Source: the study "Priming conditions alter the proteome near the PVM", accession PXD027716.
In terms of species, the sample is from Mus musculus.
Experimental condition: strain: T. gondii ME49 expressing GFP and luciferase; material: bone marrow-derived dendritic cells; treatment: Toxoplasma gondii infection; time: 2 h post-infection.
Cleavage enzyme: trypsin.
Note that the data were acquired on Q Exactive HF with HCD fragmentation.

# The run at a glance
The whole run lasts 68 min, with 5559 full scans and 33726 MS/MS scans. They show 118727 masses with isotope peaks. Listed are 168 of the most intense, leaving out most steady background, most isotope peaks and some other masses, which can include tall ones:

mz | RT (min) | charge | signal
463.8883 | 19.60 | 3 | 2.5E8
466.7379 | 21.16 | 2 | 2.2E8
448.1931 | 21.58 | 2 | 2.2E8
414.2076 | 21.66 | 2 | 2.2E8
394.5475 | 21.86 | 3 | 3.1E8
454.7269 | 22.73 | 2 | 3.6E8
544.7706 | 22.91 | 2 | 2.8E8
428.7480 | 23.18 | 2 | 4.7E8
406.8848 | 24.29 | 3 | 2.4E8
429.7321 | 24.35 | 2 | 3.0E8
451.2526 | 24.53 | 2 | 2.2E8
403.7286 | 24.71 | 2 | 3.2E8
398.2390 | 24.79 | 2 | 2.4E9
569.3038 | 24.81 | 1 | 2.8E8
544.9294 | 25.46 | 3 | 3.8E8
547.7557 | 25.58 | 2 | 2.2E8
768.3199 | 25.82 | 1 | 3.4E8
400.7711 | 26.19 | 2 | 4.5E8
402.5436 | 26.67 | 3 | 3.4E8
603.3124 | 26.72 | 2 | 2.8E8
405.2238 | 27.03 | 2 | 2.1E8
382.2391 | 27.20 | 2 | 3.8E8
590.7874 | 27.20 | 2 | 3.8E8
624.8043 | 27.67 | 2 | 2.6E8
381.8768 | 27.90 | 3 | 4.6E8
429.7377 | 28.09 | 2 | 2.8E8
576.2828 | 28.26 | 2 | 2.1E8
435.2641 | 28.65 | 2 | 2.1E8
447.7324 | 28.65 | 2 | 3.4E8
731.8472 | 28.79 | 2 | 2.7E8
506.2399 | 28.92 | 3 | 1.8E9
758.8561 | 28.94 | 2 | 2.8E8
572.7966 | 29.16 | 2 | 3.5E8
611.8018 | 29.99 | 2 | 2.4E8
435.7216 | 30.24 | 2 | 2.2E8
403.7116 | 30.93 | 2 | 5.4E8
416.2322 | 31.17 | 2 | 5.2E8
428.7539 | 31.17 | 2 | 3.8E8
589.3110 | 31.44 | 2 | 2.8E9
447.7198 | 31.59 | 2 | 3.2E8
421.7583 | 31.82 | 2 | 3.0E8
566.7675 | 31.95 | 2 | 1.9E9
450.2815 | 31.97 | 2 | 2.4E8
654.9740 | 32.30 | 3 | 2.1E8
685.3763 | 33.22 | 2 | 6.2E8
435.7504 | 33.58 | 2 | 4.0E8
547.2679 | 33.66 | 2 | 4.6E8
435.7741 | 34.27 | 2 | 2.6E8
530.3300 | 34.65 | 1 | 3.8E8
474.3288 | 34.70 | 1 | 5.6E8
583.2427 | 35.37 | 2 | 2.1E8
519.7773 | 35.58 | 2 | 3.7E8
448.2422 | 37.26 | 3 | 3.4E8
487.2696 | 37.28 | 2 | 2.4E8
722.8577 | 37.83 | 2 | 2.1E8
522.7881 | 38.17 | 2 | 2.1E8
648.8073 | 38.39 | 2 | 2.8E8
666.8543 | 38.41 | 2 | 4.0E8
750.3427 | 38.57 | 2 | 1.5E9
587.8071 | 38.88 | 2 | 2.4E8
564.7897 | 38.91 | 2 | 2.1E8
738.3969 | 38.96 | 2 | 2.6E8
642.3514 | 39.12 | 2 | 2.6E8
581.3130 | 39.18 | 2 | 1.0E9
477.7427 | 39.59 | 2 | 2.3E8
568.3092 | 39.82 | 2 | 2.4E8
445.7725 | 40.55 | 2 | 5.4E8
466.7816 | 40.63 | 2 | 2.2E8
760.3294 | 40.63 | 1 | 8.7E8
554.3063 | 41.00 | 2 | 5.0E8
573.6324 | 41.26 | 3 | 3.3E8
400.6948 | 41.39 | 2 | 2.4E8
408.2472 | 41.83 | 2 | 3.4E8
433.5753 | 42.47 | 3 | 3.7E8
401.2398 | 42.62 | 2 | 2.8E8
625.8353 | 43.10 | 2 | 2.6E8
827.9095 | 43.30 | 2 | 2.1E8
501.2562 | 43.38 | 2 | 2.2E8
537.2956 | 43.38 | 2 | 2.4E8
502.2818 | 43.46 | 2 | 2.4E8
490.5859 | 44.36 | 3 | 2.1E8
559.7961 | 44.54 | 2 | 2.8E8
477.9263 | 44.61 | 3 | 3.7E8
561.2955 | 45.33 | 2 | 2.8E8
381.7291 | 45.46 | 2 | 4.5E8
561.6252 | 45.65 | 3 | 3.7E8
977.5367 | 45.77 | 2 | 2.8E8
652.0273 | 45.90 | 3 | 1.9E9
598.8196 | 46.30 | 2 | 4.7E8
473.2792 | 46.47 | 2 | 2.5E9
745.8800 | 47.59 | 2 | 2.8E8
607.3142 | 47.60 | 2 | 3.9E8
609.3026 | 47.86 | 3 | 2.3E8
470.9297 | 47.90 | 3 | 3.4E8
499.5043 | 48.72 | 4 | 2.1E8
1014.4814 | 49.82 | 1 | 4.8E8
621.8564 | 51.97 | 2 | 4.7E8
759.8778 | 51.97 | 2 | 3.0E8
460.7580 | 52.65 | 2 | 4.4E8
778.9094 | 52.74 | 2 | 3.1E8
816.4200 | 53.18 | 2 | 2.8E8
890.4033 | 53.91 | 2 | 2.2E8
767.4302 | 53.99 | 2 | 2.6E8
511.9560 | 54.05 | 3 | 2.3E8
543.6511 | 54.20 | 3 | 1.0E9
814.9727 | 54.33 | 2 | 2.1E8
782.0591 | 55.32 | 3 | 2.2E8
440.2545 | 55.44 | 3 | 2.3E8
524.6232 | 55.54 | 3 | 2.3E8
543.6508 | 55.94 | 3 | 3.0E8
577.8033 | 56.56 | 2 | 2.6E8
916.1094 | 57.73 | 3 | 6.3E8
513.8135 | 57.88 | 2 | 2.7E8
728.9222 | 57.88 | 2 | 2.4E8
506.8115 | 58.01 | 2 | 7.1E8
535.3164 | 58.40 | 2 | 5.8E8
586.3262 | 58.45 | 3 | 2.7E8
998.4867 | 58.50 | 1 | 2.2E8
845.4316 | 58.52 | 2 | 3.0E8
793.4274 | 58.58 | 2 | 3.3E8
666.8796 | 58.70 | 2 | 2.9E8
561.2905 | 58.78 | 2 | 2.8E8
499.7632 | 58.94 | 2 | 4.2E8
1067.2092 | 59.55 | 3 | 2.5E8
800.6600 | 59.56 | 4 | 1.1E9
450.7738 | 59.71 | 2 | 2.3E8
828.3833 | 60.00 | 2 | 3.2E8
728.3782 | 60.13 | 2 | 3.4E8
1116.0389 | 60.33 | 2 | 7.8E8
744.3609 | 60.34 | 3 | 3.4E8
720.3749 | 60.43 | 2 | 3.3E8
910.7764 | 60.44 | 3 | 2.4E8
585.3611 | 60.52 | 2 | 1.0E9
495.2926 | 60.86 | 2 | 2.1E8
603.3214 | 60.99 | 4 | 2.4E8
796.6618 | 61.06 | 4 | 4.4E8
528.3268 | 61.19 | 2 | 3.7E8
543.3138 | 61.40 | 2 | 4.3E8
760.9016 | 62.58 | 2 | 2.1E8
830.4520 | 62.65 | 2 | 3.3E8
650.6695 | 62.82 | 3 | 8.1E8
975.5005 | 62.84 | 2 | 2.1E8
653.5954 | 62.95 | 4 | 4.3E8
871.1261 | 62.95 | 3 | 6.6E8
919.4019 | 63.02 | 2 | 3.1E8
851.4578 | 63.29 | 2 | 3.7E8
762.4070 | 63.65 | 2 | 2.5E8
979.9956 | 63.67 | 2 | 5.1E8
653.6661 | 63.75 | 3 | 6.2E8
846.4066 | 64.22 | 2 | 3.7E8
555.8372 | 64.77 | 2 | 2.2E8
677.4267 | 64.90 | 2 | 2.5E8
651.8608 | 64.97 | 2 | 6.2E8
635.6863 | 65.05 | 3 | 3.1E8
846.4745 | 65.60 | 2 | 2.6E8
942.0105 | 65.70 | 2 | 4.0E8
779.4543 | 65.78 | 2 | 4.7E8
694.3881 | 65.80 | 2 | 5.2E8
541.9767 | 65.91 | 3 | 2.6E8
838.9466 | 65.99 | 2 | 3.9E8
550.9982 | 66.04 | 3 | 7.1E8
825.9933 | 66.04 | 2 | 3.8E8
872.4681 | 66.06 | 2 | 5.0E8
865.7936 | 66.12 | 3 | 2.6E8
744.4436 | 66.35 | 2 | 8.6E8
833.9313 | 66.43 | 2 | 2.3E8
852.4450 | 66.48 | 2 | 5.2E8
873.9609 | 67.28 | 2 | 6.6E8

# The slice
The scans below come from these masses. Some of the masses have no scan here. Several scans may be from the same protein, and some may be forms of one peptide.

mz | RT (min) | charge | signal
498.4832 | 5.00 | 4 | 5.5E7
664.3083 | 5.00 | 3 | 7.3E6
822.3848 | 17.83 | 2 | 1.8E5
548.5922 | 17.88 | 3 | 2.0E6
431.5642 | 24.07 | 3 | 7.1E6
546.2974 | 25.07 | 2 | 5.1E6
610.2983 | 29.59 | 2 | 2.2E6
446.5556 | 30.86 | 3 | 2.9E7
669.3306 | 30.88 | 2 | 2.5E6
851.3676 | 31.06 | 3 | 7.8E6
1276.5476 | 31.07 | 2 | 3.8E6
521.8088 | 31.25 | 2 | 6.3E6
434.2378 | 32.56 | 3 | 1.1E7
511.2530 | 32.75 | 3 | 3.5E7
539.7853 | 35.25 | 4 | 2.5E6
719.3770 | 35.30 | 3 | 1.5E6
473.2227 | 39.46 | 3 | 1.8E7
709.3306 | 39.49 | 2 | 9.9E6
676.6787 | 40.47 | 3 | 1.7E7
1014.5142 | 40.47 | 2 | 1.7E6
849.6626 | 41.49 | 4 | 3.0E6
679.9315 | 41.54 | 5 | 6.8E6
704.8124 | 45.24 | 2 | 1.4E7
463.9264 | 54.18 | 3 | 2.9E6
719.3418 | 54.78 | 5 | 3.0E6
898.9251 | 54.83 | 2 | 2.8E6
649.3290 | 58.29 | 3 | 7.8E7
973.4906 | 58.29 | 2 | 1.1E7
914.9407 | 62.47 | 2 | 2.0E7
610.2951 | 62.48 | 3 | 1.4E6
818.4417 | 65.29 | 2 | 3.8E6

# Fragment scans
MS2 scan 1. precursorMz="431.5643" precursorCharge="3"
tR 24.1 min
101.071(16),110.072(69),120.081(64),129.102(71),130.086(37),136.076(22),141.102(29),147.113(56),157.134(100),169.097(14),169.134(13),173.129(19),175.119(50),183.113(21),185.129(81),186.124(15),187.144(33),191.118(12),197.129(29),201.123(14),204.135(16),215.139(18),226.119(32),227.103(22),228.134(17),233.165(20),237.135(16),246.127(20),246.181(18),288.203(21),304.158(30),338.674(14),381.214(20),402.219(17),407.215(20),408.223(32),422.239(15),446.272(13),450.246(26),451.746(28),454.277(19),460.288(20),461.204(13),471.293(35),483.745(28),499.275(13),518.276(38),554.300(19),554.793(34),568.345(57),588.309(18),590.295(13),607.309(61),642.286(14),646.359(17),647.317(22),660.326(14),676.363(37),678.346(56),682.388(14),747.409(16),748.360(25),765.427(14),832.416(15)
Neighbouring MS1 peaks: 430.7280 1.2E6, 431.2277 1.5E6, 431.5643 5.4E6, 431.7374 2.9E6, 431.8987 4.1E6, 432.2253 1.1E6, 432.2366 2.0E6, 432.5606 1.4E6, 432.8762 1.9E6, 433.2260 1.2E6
Top candidate: LNVHM[Oxidation]NPPQVK, very strong, 99%
From: Signal transducer and activator of transcription 5A (Stat5a, P42230) (or a close relative)
What each peak is: 101.071 -> Q immonium | 110.072 -> H immonium | 129.102 -> y1-H2O | 130.086 -> y1-NH3 | 147.113 -> y1 | 228.134 -> b2 | 246.181 -> y2 | 451.746 -> y8-CH4SO++ | 471.293 -> y4 | 483.745 -> y8++ | 568.345 -> y5 | 590.295 -> y10++ | 682.388 -> y6 | 765.427 -> y7-CH4SO

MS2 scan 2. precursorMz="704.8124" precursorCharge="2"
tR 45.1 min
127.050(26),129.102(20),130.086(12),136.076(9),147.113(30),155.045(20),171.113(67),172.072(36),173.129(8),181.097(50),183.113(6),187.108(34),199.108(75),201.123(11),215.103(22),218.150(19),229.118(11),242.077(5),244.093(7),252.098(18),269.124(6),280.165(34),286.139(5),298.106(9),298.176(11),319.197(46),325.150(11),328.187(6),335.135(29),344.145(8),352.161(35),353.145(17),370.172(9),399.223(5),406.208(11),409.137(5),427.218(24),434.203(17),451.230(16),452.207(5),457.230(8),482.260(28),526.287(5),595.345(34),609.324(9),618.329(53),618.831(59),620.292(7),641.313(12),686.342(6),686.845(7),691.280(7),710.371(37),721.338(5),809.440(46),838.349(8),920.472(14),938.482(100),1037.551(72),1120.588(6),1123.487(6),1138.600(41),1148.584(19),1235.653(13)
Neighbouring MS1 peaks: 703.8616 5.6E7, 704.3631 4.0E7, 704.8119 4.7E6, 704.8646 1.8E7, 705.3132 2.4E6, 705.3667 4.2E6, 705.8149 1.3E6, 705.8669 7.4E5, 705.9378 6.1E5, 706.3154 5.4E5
Top candidate: DVAGDIFHQQC[Trioxidation]K, weak, 40%
From: Glucose-6-phosphate 1-dehydrogenase X (G6pdx, Q00612), if the peptide is right
What each peak is: 129.102 -> y1-H2O | 130.086 -> y1-NH3 | 147.113 -> y1 | 187.108 -> a2 | 215.103 -> b2 | 286.139 -> b3 | 298.106 -> y2 | 325.150 -> b4-H2O | 409.137 -> y3-NH3 | 691.280 -> y5 | 838.349 -> y6 | 1123.487 -> y9

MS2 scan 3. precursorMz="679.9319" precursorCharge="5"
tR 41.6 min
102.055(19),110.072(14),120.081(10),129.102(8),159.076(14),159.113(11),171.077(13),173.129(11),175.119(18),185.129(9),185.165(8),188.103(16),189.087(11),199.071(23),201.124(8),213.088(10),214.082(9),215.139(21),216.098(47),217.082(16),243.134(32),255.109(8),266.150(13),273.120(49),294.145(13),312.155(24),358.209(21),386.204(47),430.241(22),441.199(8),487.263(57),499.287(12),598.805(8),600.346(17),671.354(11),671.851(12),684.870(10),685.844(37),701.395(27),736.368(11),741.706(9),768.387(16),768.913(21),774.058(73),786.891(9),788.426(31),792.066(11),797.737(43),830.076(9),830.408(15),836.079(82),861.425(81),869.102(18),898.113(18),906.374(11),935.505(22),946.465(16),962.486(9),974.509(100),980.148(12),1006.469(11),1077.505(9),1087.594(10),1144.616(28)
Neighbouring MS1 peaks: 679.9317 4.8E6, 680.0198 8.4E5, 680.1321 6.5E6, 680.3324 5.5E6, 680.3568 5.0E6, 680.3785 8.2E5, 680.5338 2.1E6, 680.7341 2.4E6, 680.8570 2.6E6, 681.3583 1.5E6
Top candidate: ESLETGSSVDAPPRPYHTTPNSHFGTENVLR, strong, 90%
From: Extended synaptotagmin-1 (Esyt1, Q3U7R1)
What each peak is: 102.055 -> a1 | 110.072 -> H immonium | 120.081 -> F immonium | 175.119 -> y1 | 189.087 -> a2 | 199.071 -> b2-H2O | 217.082 -> b2 | 266.150 -> APP internal | 312.155 -> b3-H2O | 386.204 -> y7-NH3++ | 441.199 -> b4-H2O | 685.844 -> y12++ | 736.368 -> y13++ | 741.706 -> y19+++ | 774.058 -> y20+++ | 786.891 -> y14++ | 788.426 -> y7 | 797.737 -> y21+++ | 836.079 -> y22+++ | 869.102 -> y23+++ | 898.113 -> y24+++
Further peaks fit a co-eluting peptide: NTGIIC[Carbamidomethyl]TIGPASR, 2+, precursor 680.36. Ions: 216.098 -> b2 | 273.120 -> b3 | 430.241 -> y4 | 487.263 -> y5 | 499.287 -> b5 | 600.346 -> y6 | 701.395 -> y7 | 861.425 -> y8 | 974.509 -> y9 | 1087.594 -> y10 | 1144.616 -> y11

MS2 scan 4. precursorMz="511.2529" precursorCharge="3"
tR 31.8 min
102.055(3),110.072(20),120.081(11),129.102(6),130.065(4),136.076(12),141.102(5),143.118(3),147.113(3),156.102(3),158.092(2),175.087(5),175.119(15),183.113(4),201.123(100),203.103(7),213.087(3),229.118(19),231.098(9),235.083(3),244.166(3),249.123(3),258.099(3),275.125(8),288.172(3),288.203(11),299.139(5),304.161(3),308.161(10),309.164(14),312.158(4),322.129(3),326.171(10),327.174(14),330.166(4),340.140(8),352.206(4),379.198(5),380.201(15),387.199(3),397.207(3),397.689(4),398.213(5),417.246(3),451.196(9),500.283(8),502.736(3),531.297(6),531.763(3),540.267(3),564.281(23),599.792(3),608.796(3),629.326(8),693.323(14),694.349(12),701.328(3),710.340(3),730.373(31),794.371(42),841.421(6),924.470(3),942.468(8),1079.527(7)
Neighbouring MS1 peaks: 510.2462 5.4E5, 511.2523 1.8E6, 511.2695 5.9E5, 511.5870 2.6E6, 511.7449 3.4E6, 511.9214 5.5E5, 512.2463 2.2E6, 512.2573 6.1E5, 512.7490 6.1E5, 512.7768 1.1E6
Top candidate: no peptide assigned
Some peaks fit a peptide that may have been co-isolated: DITEIM[Oxidation]ER, 2+, precursor 511.75. Ions: 175.119 -> y1 | 229.118 -> b2 | 304.161 -> y2 | 330.166 -> b3 | 451.196 -> y3 | 564.281 -> y4 | 693.323 -> y5 | 794.371 -> y6

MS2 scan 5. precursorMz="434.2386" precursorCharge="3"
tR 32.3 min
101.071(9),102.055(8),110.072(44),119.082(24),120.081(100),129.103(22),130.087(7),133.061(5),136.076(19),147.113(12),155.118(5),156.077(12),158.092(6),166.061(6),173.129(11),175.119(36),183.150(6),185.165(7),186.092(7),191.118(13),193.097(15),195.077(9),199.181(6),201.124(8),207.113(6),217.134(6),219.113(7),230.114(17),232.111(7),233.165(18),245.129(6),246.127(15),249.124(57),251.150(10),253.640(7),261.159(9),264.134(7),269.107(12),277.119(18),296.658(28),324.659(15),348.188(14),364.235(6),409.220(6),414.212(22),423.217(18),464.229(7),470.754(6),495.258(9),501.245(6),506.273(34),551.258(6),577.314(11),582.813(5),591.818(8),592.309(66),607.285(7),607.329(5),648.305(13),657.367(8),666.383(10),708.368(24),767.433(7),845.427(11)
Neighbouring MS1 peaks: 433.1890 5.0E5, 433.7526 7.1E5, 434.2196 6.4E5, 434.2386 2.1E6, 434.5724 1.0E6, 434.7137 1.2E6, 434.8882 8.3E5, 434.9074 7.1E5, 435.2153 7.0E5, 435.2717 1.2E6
Top candidate: TQIIHTTPSFR, very strong, 99%
From: Ankyrin repeat domain-containing protein SOWAHC (Sowahc, Q8C0J6)
What each peak is: 101.071 -> Q immonium | 110.072 -> H immonium | 120.081 -> F immonium | 158.092 -> y1-NH3 | 175.119 -> y1 | 230.114 -> b2 | 245.129 -> y4-NH3++ | 253.640 -> y4++ | 364.235 -> IIH internal | 409.220 -> y3 | 414.212 -> y7-H2O++ | 423.217 -> y7++ | 470.754 -> y8-H2O++ | 506.273 -> y4 | 591.818 -> y10-NH3++ | 708.368 -> y6 | 845.427 -> y7

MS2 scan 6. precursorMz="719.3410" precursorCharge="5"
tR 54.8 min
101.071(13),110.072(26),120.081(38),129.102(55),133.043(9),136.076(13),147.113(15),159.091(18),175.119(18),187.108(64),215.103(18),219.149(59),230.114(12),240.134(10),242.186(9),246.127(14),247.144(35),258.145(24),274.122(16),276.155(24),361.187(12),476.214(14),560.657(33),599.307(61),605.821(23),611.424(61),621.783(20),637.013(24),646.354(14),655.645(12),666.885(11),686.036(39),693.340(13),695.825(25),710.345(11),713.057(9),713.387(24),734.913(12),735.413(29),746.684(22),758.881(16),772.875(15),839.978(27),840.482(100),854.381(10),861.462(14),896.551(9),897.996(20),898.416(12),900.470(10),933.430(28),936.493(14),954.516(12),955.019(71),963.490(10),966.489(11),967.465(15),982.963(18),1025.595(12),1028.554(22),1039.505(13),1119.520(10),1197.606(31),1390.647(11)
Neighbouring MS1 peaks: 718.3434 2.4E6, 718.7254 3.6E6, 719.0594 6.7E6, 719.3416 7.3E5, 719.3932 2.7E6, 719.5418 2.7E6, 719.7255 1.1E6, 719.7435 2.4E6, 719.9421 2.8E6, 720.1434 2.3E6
Top candidate: DVMQNHLLQM[Dioxidation]LC[Carbamidomethyl]LVAM[Oxidation]EKPATTGSDDVRDEK, very weak, 25% / DVM[Dioxidation]QNHLLQMLC[Carbamidomethyl]LVAM[Oxidation]EKPATTGSDDVRDEK, very weak, 10%
Same sequence; the site is what is uncertain.
From: Glucose-6-phosphate 1-dehydrogenase X (G6pdx, Q00612), if the peptide is right
What each peak is for the leading candidate: 101.071 -> Q immonium | 110.072 -> H immonium | 129.102 -> y1-H2O | 133.043 -> C(cam) immonium | 147.113 -> y1 | 187.108 -> a2 | 215.103 -> b2 | 258.145 -> y2-H2O | 276.155 -> y2 | 476.214 -> AM[Oxidation]EK internal | 621.783 -> b10++ | 646.354 -> y5 | 655.645 -> y18+++ | 693.340 -> y19+++ | 695.825 -> y13++ | 746.684 -> y20+++ | 933.430 -> y17++ | 982.963 -> y18++ | 1039.505 -> y19++ | 1119.520 -> y20++ | 1390.647 -> y13

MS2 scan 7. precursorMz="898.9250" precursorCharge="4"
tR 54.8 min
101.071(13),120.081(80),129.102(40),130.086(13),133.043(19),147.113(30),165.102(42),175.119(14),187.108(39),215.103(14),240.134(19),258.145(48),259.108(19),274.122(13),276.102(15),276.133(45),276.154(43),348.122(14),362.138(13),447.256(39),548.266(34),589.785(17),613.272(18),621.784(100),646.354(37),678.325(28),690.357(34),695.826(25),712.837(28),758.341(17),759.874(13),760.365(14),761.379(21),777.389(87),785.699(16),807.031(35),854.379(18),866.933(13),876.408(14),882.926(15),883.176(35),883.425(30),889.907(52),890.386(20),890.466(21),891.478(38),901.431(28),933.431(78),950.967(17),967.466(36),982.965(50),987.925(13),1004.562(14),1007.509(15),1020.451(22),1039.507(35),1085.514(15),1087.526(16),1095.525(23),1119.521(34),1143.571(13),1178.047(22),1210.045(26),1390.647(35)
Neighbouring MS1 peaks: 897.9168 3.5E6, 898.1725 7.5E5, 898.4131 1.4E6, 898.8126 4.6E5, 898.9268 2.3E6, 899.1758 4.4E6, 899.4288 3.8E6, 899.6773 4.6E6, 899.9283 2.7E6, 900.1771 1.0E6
Top candidate: DVMQNHLLQM[Dioxidation]LC[Carbamidomethyl]LVAM[Oxidation]EKPATTGSDDVRDEK, very weak, 25% / DVM[Dioxidation]QNHLLQMLC[Carbamidomethyl]LVAM[Oxidation]EKPATTGSDDVRDEK, very weak, 15%
Same sequence; the site is what is uncertain.
From: Glucose-6-phosphate 1-dehydrogenase X (G6pdx, Q00612), if the peptide is right
What each peak is for the leading candidate: 101.071 -> Q immonium | 129.102 -> y1-H2O | 130.086 -> y1-NH3 | 133.043 -> C(cam) immonium | 147.113 -> y1 | 187.108 -> a2 | 215.103 -> b2 | 258.145 -> y2-H2O | 276.154 -> y2 | 348.122 -> AM[Oxidation]E internal | 613.272 -> b10-NH3++ | 621.784 -> b10++ | 646.354 -> y5 | 678.325 -> b11++ | 695.826 -> y13++ | 758.341 -> b12++ | 759.874 -> y14++ | 761.379 -> y6 | 876.408 -> y7 | 882.926 -> prec-CH4SO++++ | 883.176 -> prec-CH4SO++++ iso1 | 883.425 -> prec-CH4SO++++ iso2 | 901.431 -> y17-CH4SO++ | 933.431 -> y17++ | 950.967 -> y18-CH4SO++ | 982.965 -> y18++ | 1007.509 -> y19-CH4SO++ | 1020.451 -> y9 | 1039.507 -> y19++ | 1087.526 -> y20-CH4SO++ | 1119.521 -> y20++ | 1390.647 -> y13

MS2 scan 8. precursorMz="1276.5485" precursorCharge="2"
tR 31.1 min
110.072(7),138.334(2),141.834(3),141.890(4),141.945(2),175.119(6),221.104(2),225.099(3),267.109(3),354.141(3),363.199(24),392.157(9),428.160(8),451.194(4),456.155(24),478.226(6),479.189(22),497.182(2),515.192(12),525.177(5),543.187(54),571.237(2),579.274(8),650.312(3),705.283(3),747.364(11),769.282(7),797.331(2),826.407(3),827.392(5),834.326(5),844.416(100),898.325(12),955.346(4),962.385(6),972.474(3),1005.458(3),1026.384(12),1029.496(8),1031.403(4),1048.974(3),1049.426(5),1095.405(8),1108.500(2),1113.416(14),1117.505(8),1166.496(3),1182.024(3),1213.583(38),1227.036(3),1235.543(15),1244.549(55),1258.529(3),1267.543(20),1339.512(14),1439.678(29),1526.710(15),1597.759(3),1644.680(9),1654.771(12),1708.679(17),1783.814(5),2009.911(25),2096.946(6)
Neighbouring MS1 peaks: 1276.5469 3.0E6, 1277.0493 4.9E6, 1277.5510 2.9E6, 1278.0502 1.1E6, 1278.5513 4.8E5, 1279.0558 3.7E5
Top candidate: [Acetyl]-M[Oxidation]EHSPEEGASPEPSGQPPATDSTR, very strong, 99%
From: Extended synaptotagmin-1 (Esyt1, Q3U7R1)
What each peak is: 110.072 -> H immonium | 175.119 -> y1 | 225.099 -> HS internal | 267.109 -> EH internal | 354.141 -> EHS internal | 363.199 -> y3 | 392.157 -> b3-CH4SO | 428.160 -> a3 | 451.194 -> EHSP internal | 456.155 -> b3 | 478.226 -> y4 | 479.189 -> b4-CH4SO | 515.192 -> a4 | 525.177 -> b4-H2O | 543.187 -> b4 | 571.237 -> PEEGAS internal | 579.274 -> y5 | 650.312 -> y6 | 705.283 -> b6-CH4SO | 747.364 -> y7 | 769.282 -> b6 | 826.407 -> y8-H2O | 827.392 -> y8-NH3 | 834.326 -> b7-CH4SO | 844.416 -> y8 | 898.325 -> b7 | 955.346 -> b8 | 962.385 -> b9-CH4SO | 972.474 -> y9 | 1005.458 -> y20++ | 1026.384 -> b9 | 1029.496 -> y10 | 1048.974 -> y21++ | 1049.426 -> b10-CH4SO | 1095.405 -> b10-H2O | 1108.500 -> y22-H2O++ | 1113.416 -> b10 | 1117.505 -> y22++ | 1182.024 -> y23++ | 1213.583 -> y12 | 1244.549 -> prec-CH4SO++ | 1267.543 -> prec-H2O++ | 1339.512 -> b12 | 1439.678 -> y14 | 1526.710 -> y15 | 1597.759 -> y16 | 1644.680 -> b16-CH4SO | 1654.771 -> y17 | 1708.679 -> b16 | 1783.814 -> y18 | 2009.911 -> y20 | 2096.946 -> y21

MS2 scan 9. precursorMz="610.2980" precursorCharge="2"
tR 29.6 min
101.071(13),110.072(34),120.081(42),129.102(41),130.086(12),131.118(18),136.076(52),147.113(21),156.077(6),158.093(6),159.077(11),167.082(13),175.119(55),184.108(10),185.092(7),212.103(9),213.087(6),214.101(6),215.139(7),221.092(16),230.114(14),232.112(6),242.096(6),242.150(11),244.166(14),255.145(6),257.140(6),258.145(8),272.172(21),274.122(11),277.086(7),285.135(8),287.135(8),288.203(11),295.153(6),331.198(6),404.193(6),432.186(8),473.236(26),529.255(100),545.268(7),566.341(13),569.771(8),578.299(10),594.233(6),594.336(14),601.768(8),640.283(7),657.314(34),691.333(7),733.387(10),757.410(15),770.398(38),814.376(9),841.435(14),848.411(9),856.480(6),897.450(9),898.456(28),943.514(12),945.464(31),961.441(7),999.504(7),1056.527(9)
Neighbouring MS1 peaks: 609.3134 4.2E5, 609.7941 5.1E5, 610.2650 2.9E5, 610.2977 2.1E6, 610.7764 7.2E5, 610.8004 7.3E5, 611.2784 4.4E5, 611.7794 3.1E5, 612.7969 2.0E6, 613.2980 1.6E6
Top candidate: YGTGALQPC[Carbamidomethyl]PR, very strong, 99%
From: Cytokine receptor-like factor 2 (Crlf2, Q8CII9)
What each peak is: 101.071 -> Q immonium | 136.076 -> Y immonium | 158.093 -> y1-NH3 | 159.077 -> GT internal | 175.119 -> y1 | 212.103 -> TGA-H2O internal | 221.092 -> b2 | 230.114 -> TGA internal | 242.150 -> LQ internal | 255.145 -> y2-NH3 | 272.172 -> y2 | 287.135 -> GTGA internal | 432.186 -> b5-H2O | 529.255 -> y4 | 545.268 -> b6-H2O | 640.283 -> y5-NH3 | 657.314 -> y5 | 770.398 -> y6 | 841.435 -> y7 | 898.456 -> y8 | 999.504 -> y9 | 1056.527 -> y10

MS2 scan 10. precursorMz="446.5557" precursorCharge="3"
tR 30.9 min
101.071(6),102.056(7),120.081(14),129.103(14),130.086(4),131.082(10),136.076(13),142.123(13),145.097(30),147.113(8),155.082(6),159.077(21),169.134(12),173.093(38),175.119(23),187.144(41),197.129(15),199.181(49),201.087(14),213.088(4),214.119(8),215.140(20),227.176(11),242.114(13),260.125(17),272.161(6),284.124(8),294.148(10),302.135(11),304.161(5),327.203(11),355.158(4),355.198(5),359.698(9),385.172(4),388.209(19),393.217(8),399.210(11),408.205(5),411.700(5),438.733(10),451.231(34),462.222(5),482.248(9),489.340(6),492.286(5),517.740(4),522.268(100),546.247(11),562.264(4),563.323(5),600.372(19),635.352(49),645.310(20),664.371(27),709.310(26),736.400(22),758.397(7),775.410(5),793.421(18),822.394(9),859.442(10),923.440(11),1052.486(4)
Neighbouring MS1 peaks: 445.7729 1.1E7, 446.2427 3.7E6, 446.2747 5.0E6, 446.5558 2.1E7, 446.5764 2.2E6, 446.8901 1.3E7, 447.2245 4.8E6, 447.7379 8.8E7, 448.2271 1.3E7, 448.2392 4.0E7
Top candidate: ITAETLYM[Oxidation]SHR, very strong, 99%
From: Extended synaptotagmin-1 (Esyt1, Q3U7R1)
What each peak is: 102.056 -> E immonium | 136.076 -> Y immonium | 175.119 -> y1 | 187.144 -> a2 | 197.129 -> b2-H2O | 215.140 -> b2 | 284.124 -> TAE-H2O internal | 302.135 -> TAE internal | 355.158 -> y5++ | 399.210 -> y3 | 411.700 -> y6++ | 462.222 -> y7++ | 482.248 -> y4-CH4SO | 517.740 -> y8-H2O++ | 546.247 -> y4 | 562.264 -> y9++ | 645.310 -> y5-CH4SO | 709.310 -> y5 | 758.397 -> y6-CH4SO | 822.394 -> y6 | 859.442 -> y7-CH4SO | 923.440 -> y7 | 1052.486 -> y8

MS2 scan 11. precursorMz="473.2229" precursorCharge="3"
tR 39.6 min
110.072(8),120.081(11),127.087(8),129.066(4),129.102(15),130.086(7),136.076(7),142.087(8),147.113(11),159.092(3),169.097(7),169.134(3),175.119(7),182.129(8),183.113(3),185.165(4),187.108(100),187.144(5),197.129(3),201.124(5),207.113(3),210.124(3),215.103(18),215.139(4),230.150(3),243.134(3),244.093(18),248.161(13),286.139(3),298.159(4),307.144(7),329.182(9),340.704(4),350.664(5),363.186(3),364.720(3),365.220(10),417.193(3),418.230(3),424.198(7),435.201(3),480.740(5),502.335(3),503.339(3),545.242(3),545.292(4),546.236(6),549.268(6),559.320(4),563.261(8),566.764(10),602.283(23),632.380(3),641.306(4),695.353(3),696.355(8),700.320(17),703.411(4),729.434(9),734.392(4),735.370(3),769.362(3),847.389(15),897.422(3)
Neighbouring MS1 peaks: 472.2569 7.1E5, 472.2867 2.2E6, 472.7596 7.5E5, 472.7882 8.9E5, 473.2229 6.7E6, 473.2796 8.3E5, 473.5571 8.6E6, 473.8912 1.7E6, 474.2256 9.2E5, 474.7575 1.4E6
Top candidate: DVAGDIFHQQC[Carbamidomethyl]K, very strong, 99%
From: Glucose-6-phosphate 1-dehydrogenase X (G6pdx, Q00612)
What each peak is: 110.072 -> H immonium | 120.081 -> F immonium | 129.066 -> AG internal | 129.102 -> y1-H2O | 130.086 -> y1-NH3 | 147.113 -> y1 | 187.108 -> a2 | 215.103 -> b2 | 244.093 -> AGD internal | 286.139 -> b3 | 307.144 -> y2 | 350.664 -> y5++ | 417.193 -> y3-H2O | 424.198 -> y6++ | 435.201 -> y3 | 480.740 -> y7++ | 546.236 -> y4-NH3 | 563.261 -> y4 | 566.764 -> y9++ | 602.283 -> y10++ | 700.320 -> y5 | 847.389 -> y6

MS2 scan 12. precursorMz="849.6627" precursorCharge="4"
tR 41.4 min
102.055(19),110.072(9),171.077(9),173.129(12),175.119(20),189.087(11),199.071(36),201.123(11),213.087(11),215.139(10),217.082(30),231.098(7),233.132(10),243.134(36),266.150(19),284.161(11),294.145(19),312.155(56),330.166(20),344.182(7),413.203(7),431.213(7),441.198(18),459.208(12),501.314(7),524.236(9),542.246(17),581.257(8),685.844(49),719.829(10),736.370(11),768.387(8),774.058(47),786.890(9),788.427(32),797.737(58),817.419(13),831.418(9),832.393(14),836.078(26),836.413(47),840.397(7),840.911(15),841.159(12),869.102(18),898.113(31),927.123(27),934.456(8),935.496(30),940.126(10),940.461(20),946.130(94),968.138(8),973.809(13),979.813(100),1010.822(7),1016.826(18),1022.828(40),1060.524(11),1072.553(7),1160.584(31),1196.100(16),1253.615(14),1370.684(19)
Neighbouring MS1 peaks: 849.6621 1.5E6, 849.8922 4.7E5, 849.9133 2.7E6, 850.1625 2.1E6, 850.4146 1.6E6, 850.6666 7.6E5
The same neutral mass as scan 3, at another charge and at about the same time. The peaks in common include that scan's y12++, y13++, y14++, y20+++, y21+++, y22+++, y23+++ and y24+++.
Top candidate: ESLETGSSVDAPPRPYHTTPNSHFGTENVLR, very strong, 99%
From: Extended synaptotagmin-1 (Esyt1, Q3U7R1)
What each peak is: 102.055 -> a1 | 110.072 -> H immonium | 173.129 -> SL-CO internal | 175.119 -> y1 | 189.087 -> a2 | 199.071 -> b2-H2O | 201.123 -> SL internal | 213.087 -> ET-H2O internal | 215.139 -> LE-CO internal | 217.082 -> b2 | 231.098 -> ET internal | 243.134 -> LE internal | 266.150 -> APP internal | 312.155 -> b3-H2O | 330.166 -> b3 | 344.182 -> LET internal | 431.213 -> a4 | 441.198 -> b4-H2O | 459.208 -> b4 | 501.314 -> y4 | 542.246 -> b5-H2O | 685.844 -> y12++ | 736.370 -> y13++ | 774.058 -> y20+++ | 786.890 -> y14++ | 788.427 -> y7 | 797.737 -> y21+++ | 836.078 -> y22+++ | 836.413 -> y22+++ iso1 | 869.102 -> y23+++ | 898.113 -> y24+++ | 927.123 -> y25+++ | 935.496 -> y8 | 946.130 -> y26+++ | 979.813 -> y27+++ | 1022.828 -> y28+++ | 1060.524 -> y29+++ | 1072.553 -> y9 | 1160.584 -> y20++ | 1196.100 -> y21++ | 1253.615 -> y22++ | 1370.684 -> y12

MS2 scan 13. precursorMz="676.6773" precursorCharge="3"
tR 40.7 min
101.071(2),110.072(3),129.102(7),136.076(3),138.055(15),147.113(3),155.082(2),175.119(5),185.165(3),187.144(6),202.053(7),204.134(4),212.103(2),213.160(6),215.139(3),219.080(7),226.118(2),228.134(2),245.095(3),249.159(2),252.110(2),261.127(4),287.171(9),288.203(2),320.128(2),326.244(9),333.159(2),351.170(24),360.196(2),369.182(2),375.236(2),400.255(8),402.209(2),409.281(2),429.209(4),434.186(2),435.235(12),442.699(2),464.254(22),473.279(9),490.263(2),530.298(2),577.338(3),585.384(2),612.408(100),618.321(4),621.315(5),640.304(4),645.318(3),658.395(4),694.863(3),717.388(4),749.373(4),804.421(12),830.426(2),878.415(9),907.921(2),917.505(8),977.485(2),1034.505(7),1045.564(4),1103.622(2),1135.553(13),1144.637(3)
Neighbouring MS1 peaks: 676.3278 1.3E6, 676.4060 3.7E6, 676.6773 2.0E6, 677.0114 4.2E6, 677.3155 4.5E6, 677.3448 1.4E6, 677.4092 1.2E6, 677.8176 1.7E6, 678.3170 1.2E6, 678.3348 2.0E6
Top candidate: GNKEPNPM[Oxidation]VQLSVQDVTR, very strong, 99%
From: Extended synaptotagmin-1 (Esyt1, Q3U7R1)
What each peak is: 101.071 -> Q immonium | 175.119 -> y1 | 369.182 -> b7++ | 375.236 -> y3 | 429.209 -> b4 | 434.186 -> b8-NH3++ | 442.699 -> b8++ | 490.263 -> y4 | 618.321 -> y5 | 640.304 -> b6 | 694.863 -> y12++ | 717.388 -> y6 | 804.421 -> y7 | 917.505 -> y8 | 977.485 -> y17-NH3++ | 1045.564 -> y9 | 1144.637 -> y10
Further peaks fit a co-eluting peptide: AM[Oxidation]TGVEQWPYR, 2+, precursor 677.32. Ions: 219.080 -> b2 | 320.128 -> b3 | 435.235 -> y3 | 621.315 -> y4 | 749.373 -> y5 | 878.415 -> y6 | 1034.505 -> y8 | 1135.553 -> y9

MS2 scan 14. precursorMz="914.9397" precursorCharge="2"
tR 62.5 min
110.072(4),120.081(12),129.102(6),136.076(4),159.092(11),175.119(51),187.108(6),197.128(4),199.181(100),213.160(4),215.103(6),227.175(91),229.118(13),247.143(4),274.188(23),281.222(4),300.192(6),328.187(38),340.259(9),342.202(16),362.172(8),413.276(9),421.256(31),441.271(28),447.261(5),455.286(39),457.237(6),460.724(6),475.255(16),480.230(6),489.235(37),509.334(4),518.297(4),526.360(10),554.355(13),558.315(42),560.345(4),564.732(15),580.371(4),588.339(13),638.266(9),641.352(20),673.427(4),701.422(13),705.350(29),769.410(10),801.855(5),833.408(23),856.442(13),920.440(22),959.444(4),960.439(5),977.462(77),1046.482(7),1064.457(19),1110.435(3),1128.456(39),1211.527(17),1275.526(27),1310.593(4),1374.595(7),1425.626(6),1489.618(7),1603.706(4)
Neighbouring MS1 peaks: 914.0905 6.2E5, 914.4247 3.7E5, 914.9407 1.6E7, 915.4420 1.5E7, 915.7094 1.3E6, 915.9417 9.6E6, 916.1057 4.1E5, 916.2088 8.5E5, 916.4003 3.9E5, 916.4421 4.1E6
Top candidate: LILDVFC[Trioxidation]GSQM[Oxidation]HFVR, strong, 90%
From: Glucose-6-phosphate 1-dehydrogenase X (G6pdx, Q00612)
What each peak is: 110.072 -> H immonium | 120.081 -> F immonium | 175.119 -> y1 | 187.108 -> DV-CO internal | 199.181 -> a2 | 215.103 -> DV internal | 227.175 -> b2 | 229.118 -> LD internal | 247.143 -> VF internal | 274.188 -> y2 | 328.187 -> LDV internal | 340.259 -> b3 | 342.202 -> ILD internal | 362.172 -> DVF internal | 421.256 -> y3 | 441.271 -> ILDV internal | 455.286 -> b4 | 457.237 -> y8-CH4SO++ | 460.724 -> y7++ | 475.255 -> LDVF internal | 480.230 -> y8-H2O++ | 489.235 -> y8++ | 526.360 -> a5 | 554.355 -> b5 | 558.315 -> y4 | 564.732 -> y9++ | 638.266 -> y10++ | 641.352 -> y5-CH4SO | 673.427 -> a6 | 701.422 -> b6 | 705.350 -> y5 | 769.410 -> y6-CH4SO | 801.855 -> y13++ | 833.408 -> y6 | 856.442 -> y7-CH4SO | 920.440 -> y7 | 959.444 -> y8-H2O | 960.439 -> y8-NH3 | 977.462 -> y8 | 1064.457 -> y9-CH4SO | 1128.456 -> y9 | 1211.527 -> y10-CH4SO | 1275.526 -> y10 | 1310.593 -> y11-CH4SO | 1374.595 -> y11 | 1425.626 -> y12-CH4SO | 1489.618 -> y12

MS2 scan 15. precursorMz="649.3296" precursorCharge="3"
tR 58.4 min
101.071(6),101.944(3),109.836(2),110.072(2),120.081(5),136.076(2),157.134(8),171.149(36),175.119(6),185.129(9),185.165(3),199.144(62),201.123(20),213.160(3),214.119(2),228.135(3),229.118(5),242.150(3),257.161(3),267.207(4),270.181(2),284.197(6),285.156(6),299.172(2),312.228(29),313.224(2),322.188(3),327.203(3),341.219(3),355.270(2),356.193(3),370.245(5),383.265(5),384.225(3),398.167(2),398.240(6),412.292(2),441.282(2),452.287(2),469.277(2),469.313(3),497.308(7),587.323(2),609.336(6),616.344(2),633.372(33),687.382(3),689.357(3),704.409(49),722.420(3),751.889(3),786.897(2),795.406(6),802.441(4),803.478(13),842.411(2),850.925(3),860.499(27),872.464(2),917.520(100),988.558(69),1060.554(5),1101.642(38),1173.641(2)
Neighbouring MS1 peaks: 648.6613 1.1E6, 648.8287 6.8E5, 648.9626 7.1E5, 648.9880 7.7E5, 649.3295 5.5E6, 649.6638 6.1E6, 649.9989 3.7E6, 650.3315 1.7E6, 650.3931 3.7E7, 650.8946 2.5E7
Top candidate: DLQSSNQLSNHISSLFR, very strong, 99%
From: Glucose-6-phosphate 1-dehydrogenase X (G6pdx, Q00612) (or a close relative)
What each peak is: 101.071 -> Q immonium | 110.072 -> H immonium | 120.081 -> F immonium | 175.119 -> y1 | 201.123 -> a2 | 229.118 -> b2 | 322.188 -> y2 | 587.323 -> y10++ | 609.336 -> y5 | 704.409 -> y6-H2O | 722.420 -> y6 | 751.889 -> y13++ | 786.897 -> y14-NH3++ | 795.406 -> y14++ | 850.925 -> y15-NH3++ | 1060.554 -> y9 | 1173.641 -> y10

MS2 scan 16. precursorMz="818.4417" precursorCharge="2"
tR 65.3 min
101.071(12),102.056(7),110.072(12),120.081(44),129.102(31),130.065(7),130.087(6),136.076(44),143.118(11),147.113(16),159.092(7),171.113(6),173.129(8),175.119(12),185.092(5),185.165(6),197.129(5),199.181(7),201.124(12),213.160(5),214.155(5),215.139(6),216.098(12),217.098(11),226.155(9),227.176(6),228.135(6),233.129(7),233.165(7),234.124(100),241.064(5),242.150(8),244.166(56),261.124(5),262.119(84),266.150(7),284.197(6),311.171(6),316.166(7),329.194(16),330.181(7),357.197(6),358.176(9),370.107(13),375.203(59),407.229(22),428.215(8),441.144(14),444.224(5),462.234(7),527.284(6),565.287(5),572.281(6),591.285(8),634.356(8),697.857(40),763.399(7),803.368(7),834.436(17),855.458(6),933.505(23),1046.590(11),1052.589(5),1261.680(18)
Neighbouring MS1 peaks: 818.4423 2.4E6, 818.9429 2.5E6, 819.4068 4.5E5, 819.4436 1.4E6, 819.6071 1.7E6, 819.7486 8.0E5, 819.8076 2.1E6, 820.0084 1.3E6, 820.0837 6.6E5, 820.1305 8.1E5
Top candidate: NFISQIVAENLYPK, very strong, 99%
From: Torsin-1B (Tor1b, Q9ER41)
What each peak is: 101.071 -> Q immonium | 102.056 -> E immonium | 120.081 -> F immonium | 129.102 -> y1-H2O | 130.087 -> y1-NH3 | 136.076 -> Y immonium | 143.118 -> VA-CO internal | 147.113 -> y1 | 171.113 -> VA internal | 173.129 -> IS-CO internal | 185.165 -> IV-CO internal | 201.124 -> IS internal | 213.160 -> IV internal | 214.155 -> QI-CO internal | 216.098 -> SQ internal | 226.155 -> y2-H2O | 228.135 -> NL internal | 233.129 -> YP-CO internal | 234.124 -> a2 | 242.150 -> QI internal | 244.166 -> y2 | 261.124 -> YP internal | 262.119 -> b2 | 284.197 -> IVA internal | 358.176 -> b3-NH3 | 375.203 -> b3 | 407.229 -> y3 | 428.215 -> AENL internal | 444.224 -> b4-H2O | 462.234 -> b4 | 572.281 -> b5-H2O | 634.356 -> y5 | 763.399 -> y6 | 834.436 -> y7 | 933.505 -> y8 | 1046.590 -> y9 | 1261.680 -> y11

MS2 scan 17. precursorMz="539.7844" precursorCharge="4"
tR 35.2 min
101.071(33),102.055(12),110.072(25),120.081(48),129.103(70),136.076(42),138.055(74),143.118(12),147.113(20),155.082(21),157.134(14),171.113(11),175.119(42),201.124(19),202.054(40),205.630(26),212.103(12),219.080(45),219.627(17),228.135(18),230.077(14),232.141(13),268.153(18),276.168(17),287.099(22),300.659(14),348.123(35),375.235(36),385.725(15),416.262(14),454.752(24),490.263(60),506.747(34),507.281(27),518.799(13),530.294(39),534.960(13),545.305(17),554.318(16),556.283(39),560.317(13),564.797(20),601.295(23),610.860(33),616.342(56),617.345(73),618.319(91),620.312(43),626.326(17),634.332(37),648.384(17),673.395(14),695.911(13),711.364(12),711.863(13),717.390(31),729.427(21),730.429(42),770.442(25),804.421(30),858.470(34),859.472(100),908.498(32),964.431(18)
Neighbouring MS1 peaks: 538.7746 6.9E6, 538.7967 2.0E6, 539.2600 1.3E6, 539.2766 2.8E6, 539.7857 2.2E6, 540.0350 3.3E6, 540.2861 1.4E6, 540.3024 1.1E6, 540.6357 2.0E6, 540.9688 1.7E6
Against scan 13, the neutral mass is about 128.10 Da heavier. The peaks in common include scan 13's y1, y3, y4, y5, y6 and y7. Moved by the same mass, divided by the ion's charge: scan 13's b8++ to 506.747 (b9++ here).
Top candidate: KGNKEPNPM[Oxidation]VQLSVQDVTR, very strong, 99%
From: Extended synaptotagmin-1 (Esyt1, Q3U7R1)
What each peak is: 101.071 -> Q immonium | 102.055 -> E immonium | 175.119 -> y1 | 205.630 -> b4-H2O++ | 276.168 -> y2 | 300.659 -> y5-H2O++ | 375.235 -> y3 | 490.263 -> y4 | 506.747 -> b9++ | 556.283 -> b10++ | 601.295 -> y5-NH3 | 618.319 -> y5 | 620.312 -> b11++ | 711.364 -> b13-H2O++ | 711.863 -> b13-NH3++ | 717.390 -> y6 | 804.421 -> y7
Further peaks fit a co-eluting peptide: AM[Oxidation]EIAEALGR, 2+, precursor 538.78. Ions: 219.080 -> b2 | 232.141 -> y2 | 348.123 -> b3 | 416.262 -> y4 | 545.305 -> y5 | 616.342 -> y6 | 729.427 -> y7 | 858.470 -> y8

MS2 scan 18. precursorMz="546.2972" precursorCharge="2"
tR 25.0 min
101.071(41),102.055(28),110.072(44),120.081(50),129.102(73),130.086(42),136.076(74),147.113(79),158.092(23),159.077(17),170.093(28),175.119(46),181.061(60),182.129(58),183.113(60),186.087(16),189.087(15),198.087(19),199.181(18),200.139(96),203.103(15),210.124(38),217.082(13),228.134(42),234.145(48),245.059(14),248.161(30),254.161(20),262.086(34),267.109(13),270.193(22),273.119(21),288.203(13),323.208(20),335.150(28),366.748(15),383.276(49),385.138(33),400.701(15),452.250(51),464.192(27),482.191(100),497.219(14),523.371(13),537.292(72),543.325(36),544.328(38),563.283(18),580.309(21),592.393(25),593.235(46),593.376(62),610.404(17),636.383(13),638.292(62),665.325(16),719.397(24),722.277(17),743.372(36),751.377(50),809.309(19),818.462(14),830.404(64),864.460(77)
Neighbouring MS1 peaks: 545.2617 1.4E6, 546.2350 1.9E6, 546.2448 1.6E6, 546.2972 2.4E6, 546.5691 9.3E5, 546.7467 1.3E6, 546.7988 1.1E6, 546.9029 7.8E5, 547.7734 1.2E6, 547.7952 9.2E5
Top candidate: QVLIRPC[Trioxidation]SK, strong, 90%
From: Small ribosomal subunit protein uS8 (Rps15a, P62245)
What each peak is: 101.071 -> a1 | 129.102 -> y1-H2O | 130.086 -> y1-NH3 | 147.113 -> y1 | 200.139 -> a2 | 210.124 -> b2-H2O | 228.134 -> b2 | 234.145 -> y2 | 323.208 -> b3-H2O | 383.276 -> LIR internal | 385.138 -> y3 | 482.191 -> y4 | 537.292 -> prec-H2O++ | 592.393 -> b5-H2O | 593.376 -> b5-NH3 | 610.404 -> b5 | 638.292 -> y5 | 751.377 -> y6 | 864.460 -> y7

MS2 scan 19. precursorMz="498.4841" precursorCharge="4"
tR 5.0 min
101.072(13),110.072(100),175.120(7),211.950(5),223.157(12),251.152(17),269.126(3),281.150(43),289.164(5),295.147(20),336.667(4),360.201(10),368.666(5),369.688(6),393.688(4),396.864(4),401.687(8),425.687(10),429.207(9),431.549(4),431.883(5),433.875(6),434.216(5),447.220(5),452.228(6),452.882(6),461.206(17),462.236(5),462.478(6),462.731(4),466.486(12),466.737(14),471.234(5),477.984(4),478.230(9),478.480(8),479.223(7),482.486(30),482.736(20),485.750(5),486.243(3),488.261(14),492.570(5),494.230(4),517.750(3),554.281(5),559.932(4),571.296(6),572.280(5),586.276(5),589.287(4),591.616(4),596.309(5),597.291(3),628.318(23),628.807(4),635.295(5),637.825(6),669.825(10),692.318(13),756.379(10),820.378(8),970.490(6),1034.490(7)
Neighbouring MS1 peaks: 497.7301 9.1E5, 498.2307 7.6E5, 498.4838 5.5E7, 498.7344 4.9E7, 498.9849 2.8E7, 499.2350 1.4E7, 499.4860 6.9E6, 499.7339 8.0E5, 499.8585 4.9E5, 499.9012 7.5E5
Top candidate: HLNSHM[Oxidation]NALHQGM[Oxidation]QANR, very strong, 99%
From: Glucose-6-phosphate 1-dehydrogenase X (G6pdx, Q00612)
What each peak is: 101.072 -> Q immonium | 110.072 -> H immonium | 175.120 -> y1 | 223.157 -> a2 | 251.152 -> b2 | 289.164 -> y2 | 295.147 -> b5++ | 360.201 -> y3 | 368.666 -> b6++ | 425.687 -> b7++ | 433.875 -> b11+++ | 434.216 -> b4-H2O | 447.220 -> y8-CH4SO++ | 452.228 -> b4 | 452.882 -> b12+++ | 461.206 -> b8++ | 471.234 -> y4-NH3 | 479.223 -> y8++ | 482.486 -> prec-CH4SO++++ | 482.736 -> prec-CH4SO++++ iso1 | 488.261 -> y4 | 494.230 -> prec-NH3++++ | 517.750 -> b9++ | 571.296 -> y5-CH4SO | 586.276 -> b10++ | 589.287 -> b5 | 628.318 -> y6-CH4SO | 635.295 -> y5 | 692.318 -> y6 | 756.379 -> y7-CH4SO | 820.378 -> y7 | 970.490 -> b9-CH4SO | 1034.490 -> b9

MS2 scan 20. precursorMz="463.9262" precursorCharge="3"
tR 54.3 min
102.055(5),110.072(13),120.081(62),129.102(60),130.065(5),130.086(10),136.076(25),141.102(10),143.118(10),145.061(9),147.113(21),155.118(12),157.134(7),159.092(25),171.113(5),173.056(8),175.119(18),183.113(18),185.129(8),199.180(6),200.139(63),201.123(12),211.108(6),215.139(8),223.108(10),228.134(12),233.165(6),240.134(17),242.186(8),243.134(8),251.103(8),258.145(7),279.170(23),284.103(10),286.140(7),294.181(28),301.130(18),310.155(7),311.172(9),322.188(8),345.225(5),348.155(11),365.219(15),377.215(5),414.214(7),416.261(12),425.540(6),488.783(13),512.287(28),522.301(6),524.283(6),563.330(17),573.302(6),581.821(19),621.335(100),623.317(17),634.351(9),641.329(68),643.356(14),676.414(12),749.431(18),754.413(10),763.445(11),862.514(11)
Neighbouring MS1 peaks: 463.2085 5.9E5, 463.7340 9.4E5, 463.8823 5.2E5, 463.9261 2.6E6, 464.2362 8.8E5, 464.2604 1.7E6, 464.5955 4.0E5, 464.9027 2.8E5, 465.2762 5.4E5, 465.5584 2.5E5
Top candidate: NLWNLKPFTTR, very strong, 99%
From: Signal transducer and activator of transcription 5A (Stat5a, P42230)
What each peak is: 120.081 -> F immonium | 159.092 -> W immonium | 175.119 -> y1 | 200.139 -> a2 | 211.108 -> b2-NH3 | 228.134 -> b2 | 242.186 -> LK internal | 301.130 -> WN internal | 311.172 -> y5++ | 377.215 -> y3 | 414.214 -> b3 | 488.783 -> y8++ | 524.283 -> y4 | 581.821 -> y9++ | 621.335 -> y5 | 749.431 -> y6 | 862.514 -> y7

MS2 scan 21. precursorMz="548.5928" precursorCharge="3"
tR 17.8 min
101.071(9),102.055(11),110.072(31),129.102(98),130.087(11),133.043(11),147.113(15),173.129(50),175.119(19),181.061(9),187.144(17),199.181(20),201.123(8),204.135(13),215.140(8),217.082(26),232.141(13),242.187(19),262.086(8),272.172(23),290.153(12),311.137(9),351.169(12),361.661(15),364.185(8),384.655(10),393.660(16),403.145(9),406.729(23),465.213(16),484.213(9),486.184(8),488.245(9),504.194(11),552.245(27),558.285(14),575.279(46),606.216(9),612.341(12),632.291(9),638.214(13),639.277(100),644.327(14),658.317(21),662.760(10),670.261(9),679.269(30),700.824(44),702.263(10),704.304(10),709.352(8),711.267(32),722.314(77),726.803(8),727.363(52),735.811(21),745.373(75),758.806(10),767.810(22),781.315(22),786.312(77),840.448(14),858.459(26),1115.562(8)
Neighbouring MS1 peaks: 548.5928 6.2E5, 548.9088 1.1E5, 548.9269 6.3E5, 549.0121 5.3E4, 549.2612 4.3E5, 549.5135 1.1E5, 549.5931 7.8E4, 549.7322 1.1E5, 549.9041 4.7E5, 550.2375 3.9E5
Top candidate: LKSEGETIM[Oxidation]SSNM[Oxidation]GK, very strong, 99%
From: Coatomer subunit delta (Arcn1, Q5XJY5)
What each peak is: 102.055 -> E immonium | 129.102 -> y1-H2O | 130.087 -> y1-NH3 | 147.113 -> y1 | 204.135 -> y2 | 242.187 -> b2 | 311.137 -> y6-H2O++ | 351.169 -> y3 | 361.661 -> y7-CH4SO++ | 364.185 -> b7-H2O++ | 384.655 -> y7-H2O++ | 393.660 -> y7++ | 403.145 -> SEGE internal | 465.213 -> y4 | 488.245 -> y5-CH4SO | 552.245 -> y5 | 575.279 -> y6-CH4SO | 639.277 -> y6 | 644.327 -> b6 | 722.314 -> y7-CH4SO | 727.363 -> b7-H2O | 745.373 -> b7 | 786.312 -> y7 | 840.448 -> b8-H2O | 858.459 -> b8 | 1115.562 -> b11-CH4SO

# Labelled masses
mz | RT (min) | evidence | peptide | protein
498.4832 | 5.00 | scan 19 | HLNSHM[Oxidation]NALHQGM[Oxidation]QANR | G6pdx
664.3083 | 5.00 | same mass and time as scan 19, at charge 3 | HLNSHM[Oxidation]NALHQGM[Oxidation]QANR | G6pdx
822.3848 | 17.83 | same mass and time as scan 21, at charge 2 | LKSEGETIM[Oxidation]SSNM[Oxidation]GK | Arcn1
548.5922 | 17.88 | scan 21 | LKSEGETIM[Oxidation]SSNM[Oxidation]GK | Arcn1
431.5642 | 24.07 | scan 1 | LNVHM[Oxidation]NPPQVK | Stat5a (or a close relative)
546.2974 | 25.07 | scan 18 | QVLIRPC[Trioxidation]SK | Rps15a
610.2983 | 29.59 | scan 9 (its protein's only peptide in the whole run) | YGTGALQPC[Carbamidomethyl]PR | Crlf2 (rests on one peptide)
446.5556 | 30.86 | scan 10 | ITAETLYM[Oxidation]SHR | Esyt1
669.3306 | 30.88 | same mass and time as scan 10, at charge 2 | ITAETLYM[Oxidation]SHR | Esyt1
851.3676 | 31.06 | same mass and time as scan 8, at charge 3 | [Acetyl]-M[Oxidation]EHSPEEGASPEPSGQPPATDSTR | Esyt1
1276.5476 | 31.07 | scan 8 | [Acetyl]-M[Oxidation]EHSPEEGASPEPSGQPPATDSTR | Esyt1
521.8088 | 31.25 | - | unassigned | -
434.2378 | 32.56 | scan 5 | TQIIHTTPSFR | Sowahc
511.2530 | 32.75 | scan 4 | unassigned | -
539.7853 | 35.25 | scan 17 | KGNKEPNPM[Oxidation]VQLSVQDVTR | Esyt1
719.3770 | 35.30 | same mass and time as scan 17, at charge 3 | KGNKEPNPM[Oxidation]VQLSVQDVTR | Esyt1
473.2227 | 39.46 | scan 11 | DVAGDIFHQQC[Carbamidomethyl]K | G6pdx
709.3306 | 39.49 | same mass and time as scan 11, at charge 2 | DVAGDIFHQQC[Carbamidomethyl]K | G6pdx
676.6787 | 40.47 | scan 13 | GNKEPNPM[Oxidation]VQLSVQDVTR | Esyt1
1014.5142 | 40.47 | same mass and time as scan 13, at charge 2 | GNKEPNPM[Oxidation]VQLSVQDVTR | Esyt1
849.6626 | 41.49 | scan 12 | ESLETGSSVDAPPRPYHTTPNSHFGTENVLR | Esyt1
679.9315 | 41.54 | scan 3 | ESLETGSSVDAPPRPYHTTPNSHFGTENVLR | Esyt1
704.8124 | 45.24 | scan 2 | DVAGDIFHQQC[Trioxidation]K (only a guess) | G6pdx, if the peptide is right
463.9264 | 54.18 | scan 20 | NLWNLKPFTTR | Stat5a
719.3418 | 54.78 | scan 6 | DVMQNHLLQM[Dioxidation]LC[Carbamidomethyl]LVAM[Oxidation]EKPATTGSDDVRDEK (only a guess) | G6pdx, if the peptide is right
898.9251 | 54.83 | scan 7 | DVMQNHLLQM[Dioxidation]LC[Carbamidomethyl]LVAM[Oxidation]EKPATTGSDDVRDEK (only a guess) | G6pdx, if the peptide is right
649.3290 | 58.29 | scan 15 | DLQSSNQLSNHISSLFR | G6pdx (or a close relative)
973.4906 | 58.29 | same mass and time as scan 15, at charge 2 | DLQSSNQLSNHISSLFR | G6pdx (or a close relative)
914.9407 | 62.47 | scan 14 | LILDVFC[Trioxidation]GSQM[Oxidation]HFVR | G6pdx
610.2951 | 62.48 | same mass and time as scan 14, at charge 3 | LILDVFC[Trioxidation]GSQM[Oxidation]HFVR | G6pdx
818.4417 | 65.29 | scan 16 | NFISQIVAENLYPK | Tor1b

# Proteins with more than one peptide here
- Scans 1 and 20: 2 peptides of Signal transducer and activator of transcription 5A (Stat5a, P42230). These scans cover residues 360-370 and 639-649 of its 793 residues. 1 of the peptides could also come from a close relative.
- Scans 3, 8, 10, 12, 13 and 17: 5 peptides of Extended synaptotagmin-1 (Esyt1, Q3U7R1). These scans cover residues 1-24, 105-115, 484-502 and 607-637 of its 1092 residues.
- Scans 11, 14, 15 and 19: 4 peptides of Glucose-6-phosphate 1-dehydrogenase X (G6pdx, Q00612). These scans cover residues 120-136, 176-192, 375-386 and 440-454 of its 515 residues. 1 of the peptides could also come from a close relative. Scans 2, 6 and 7 may belong here too.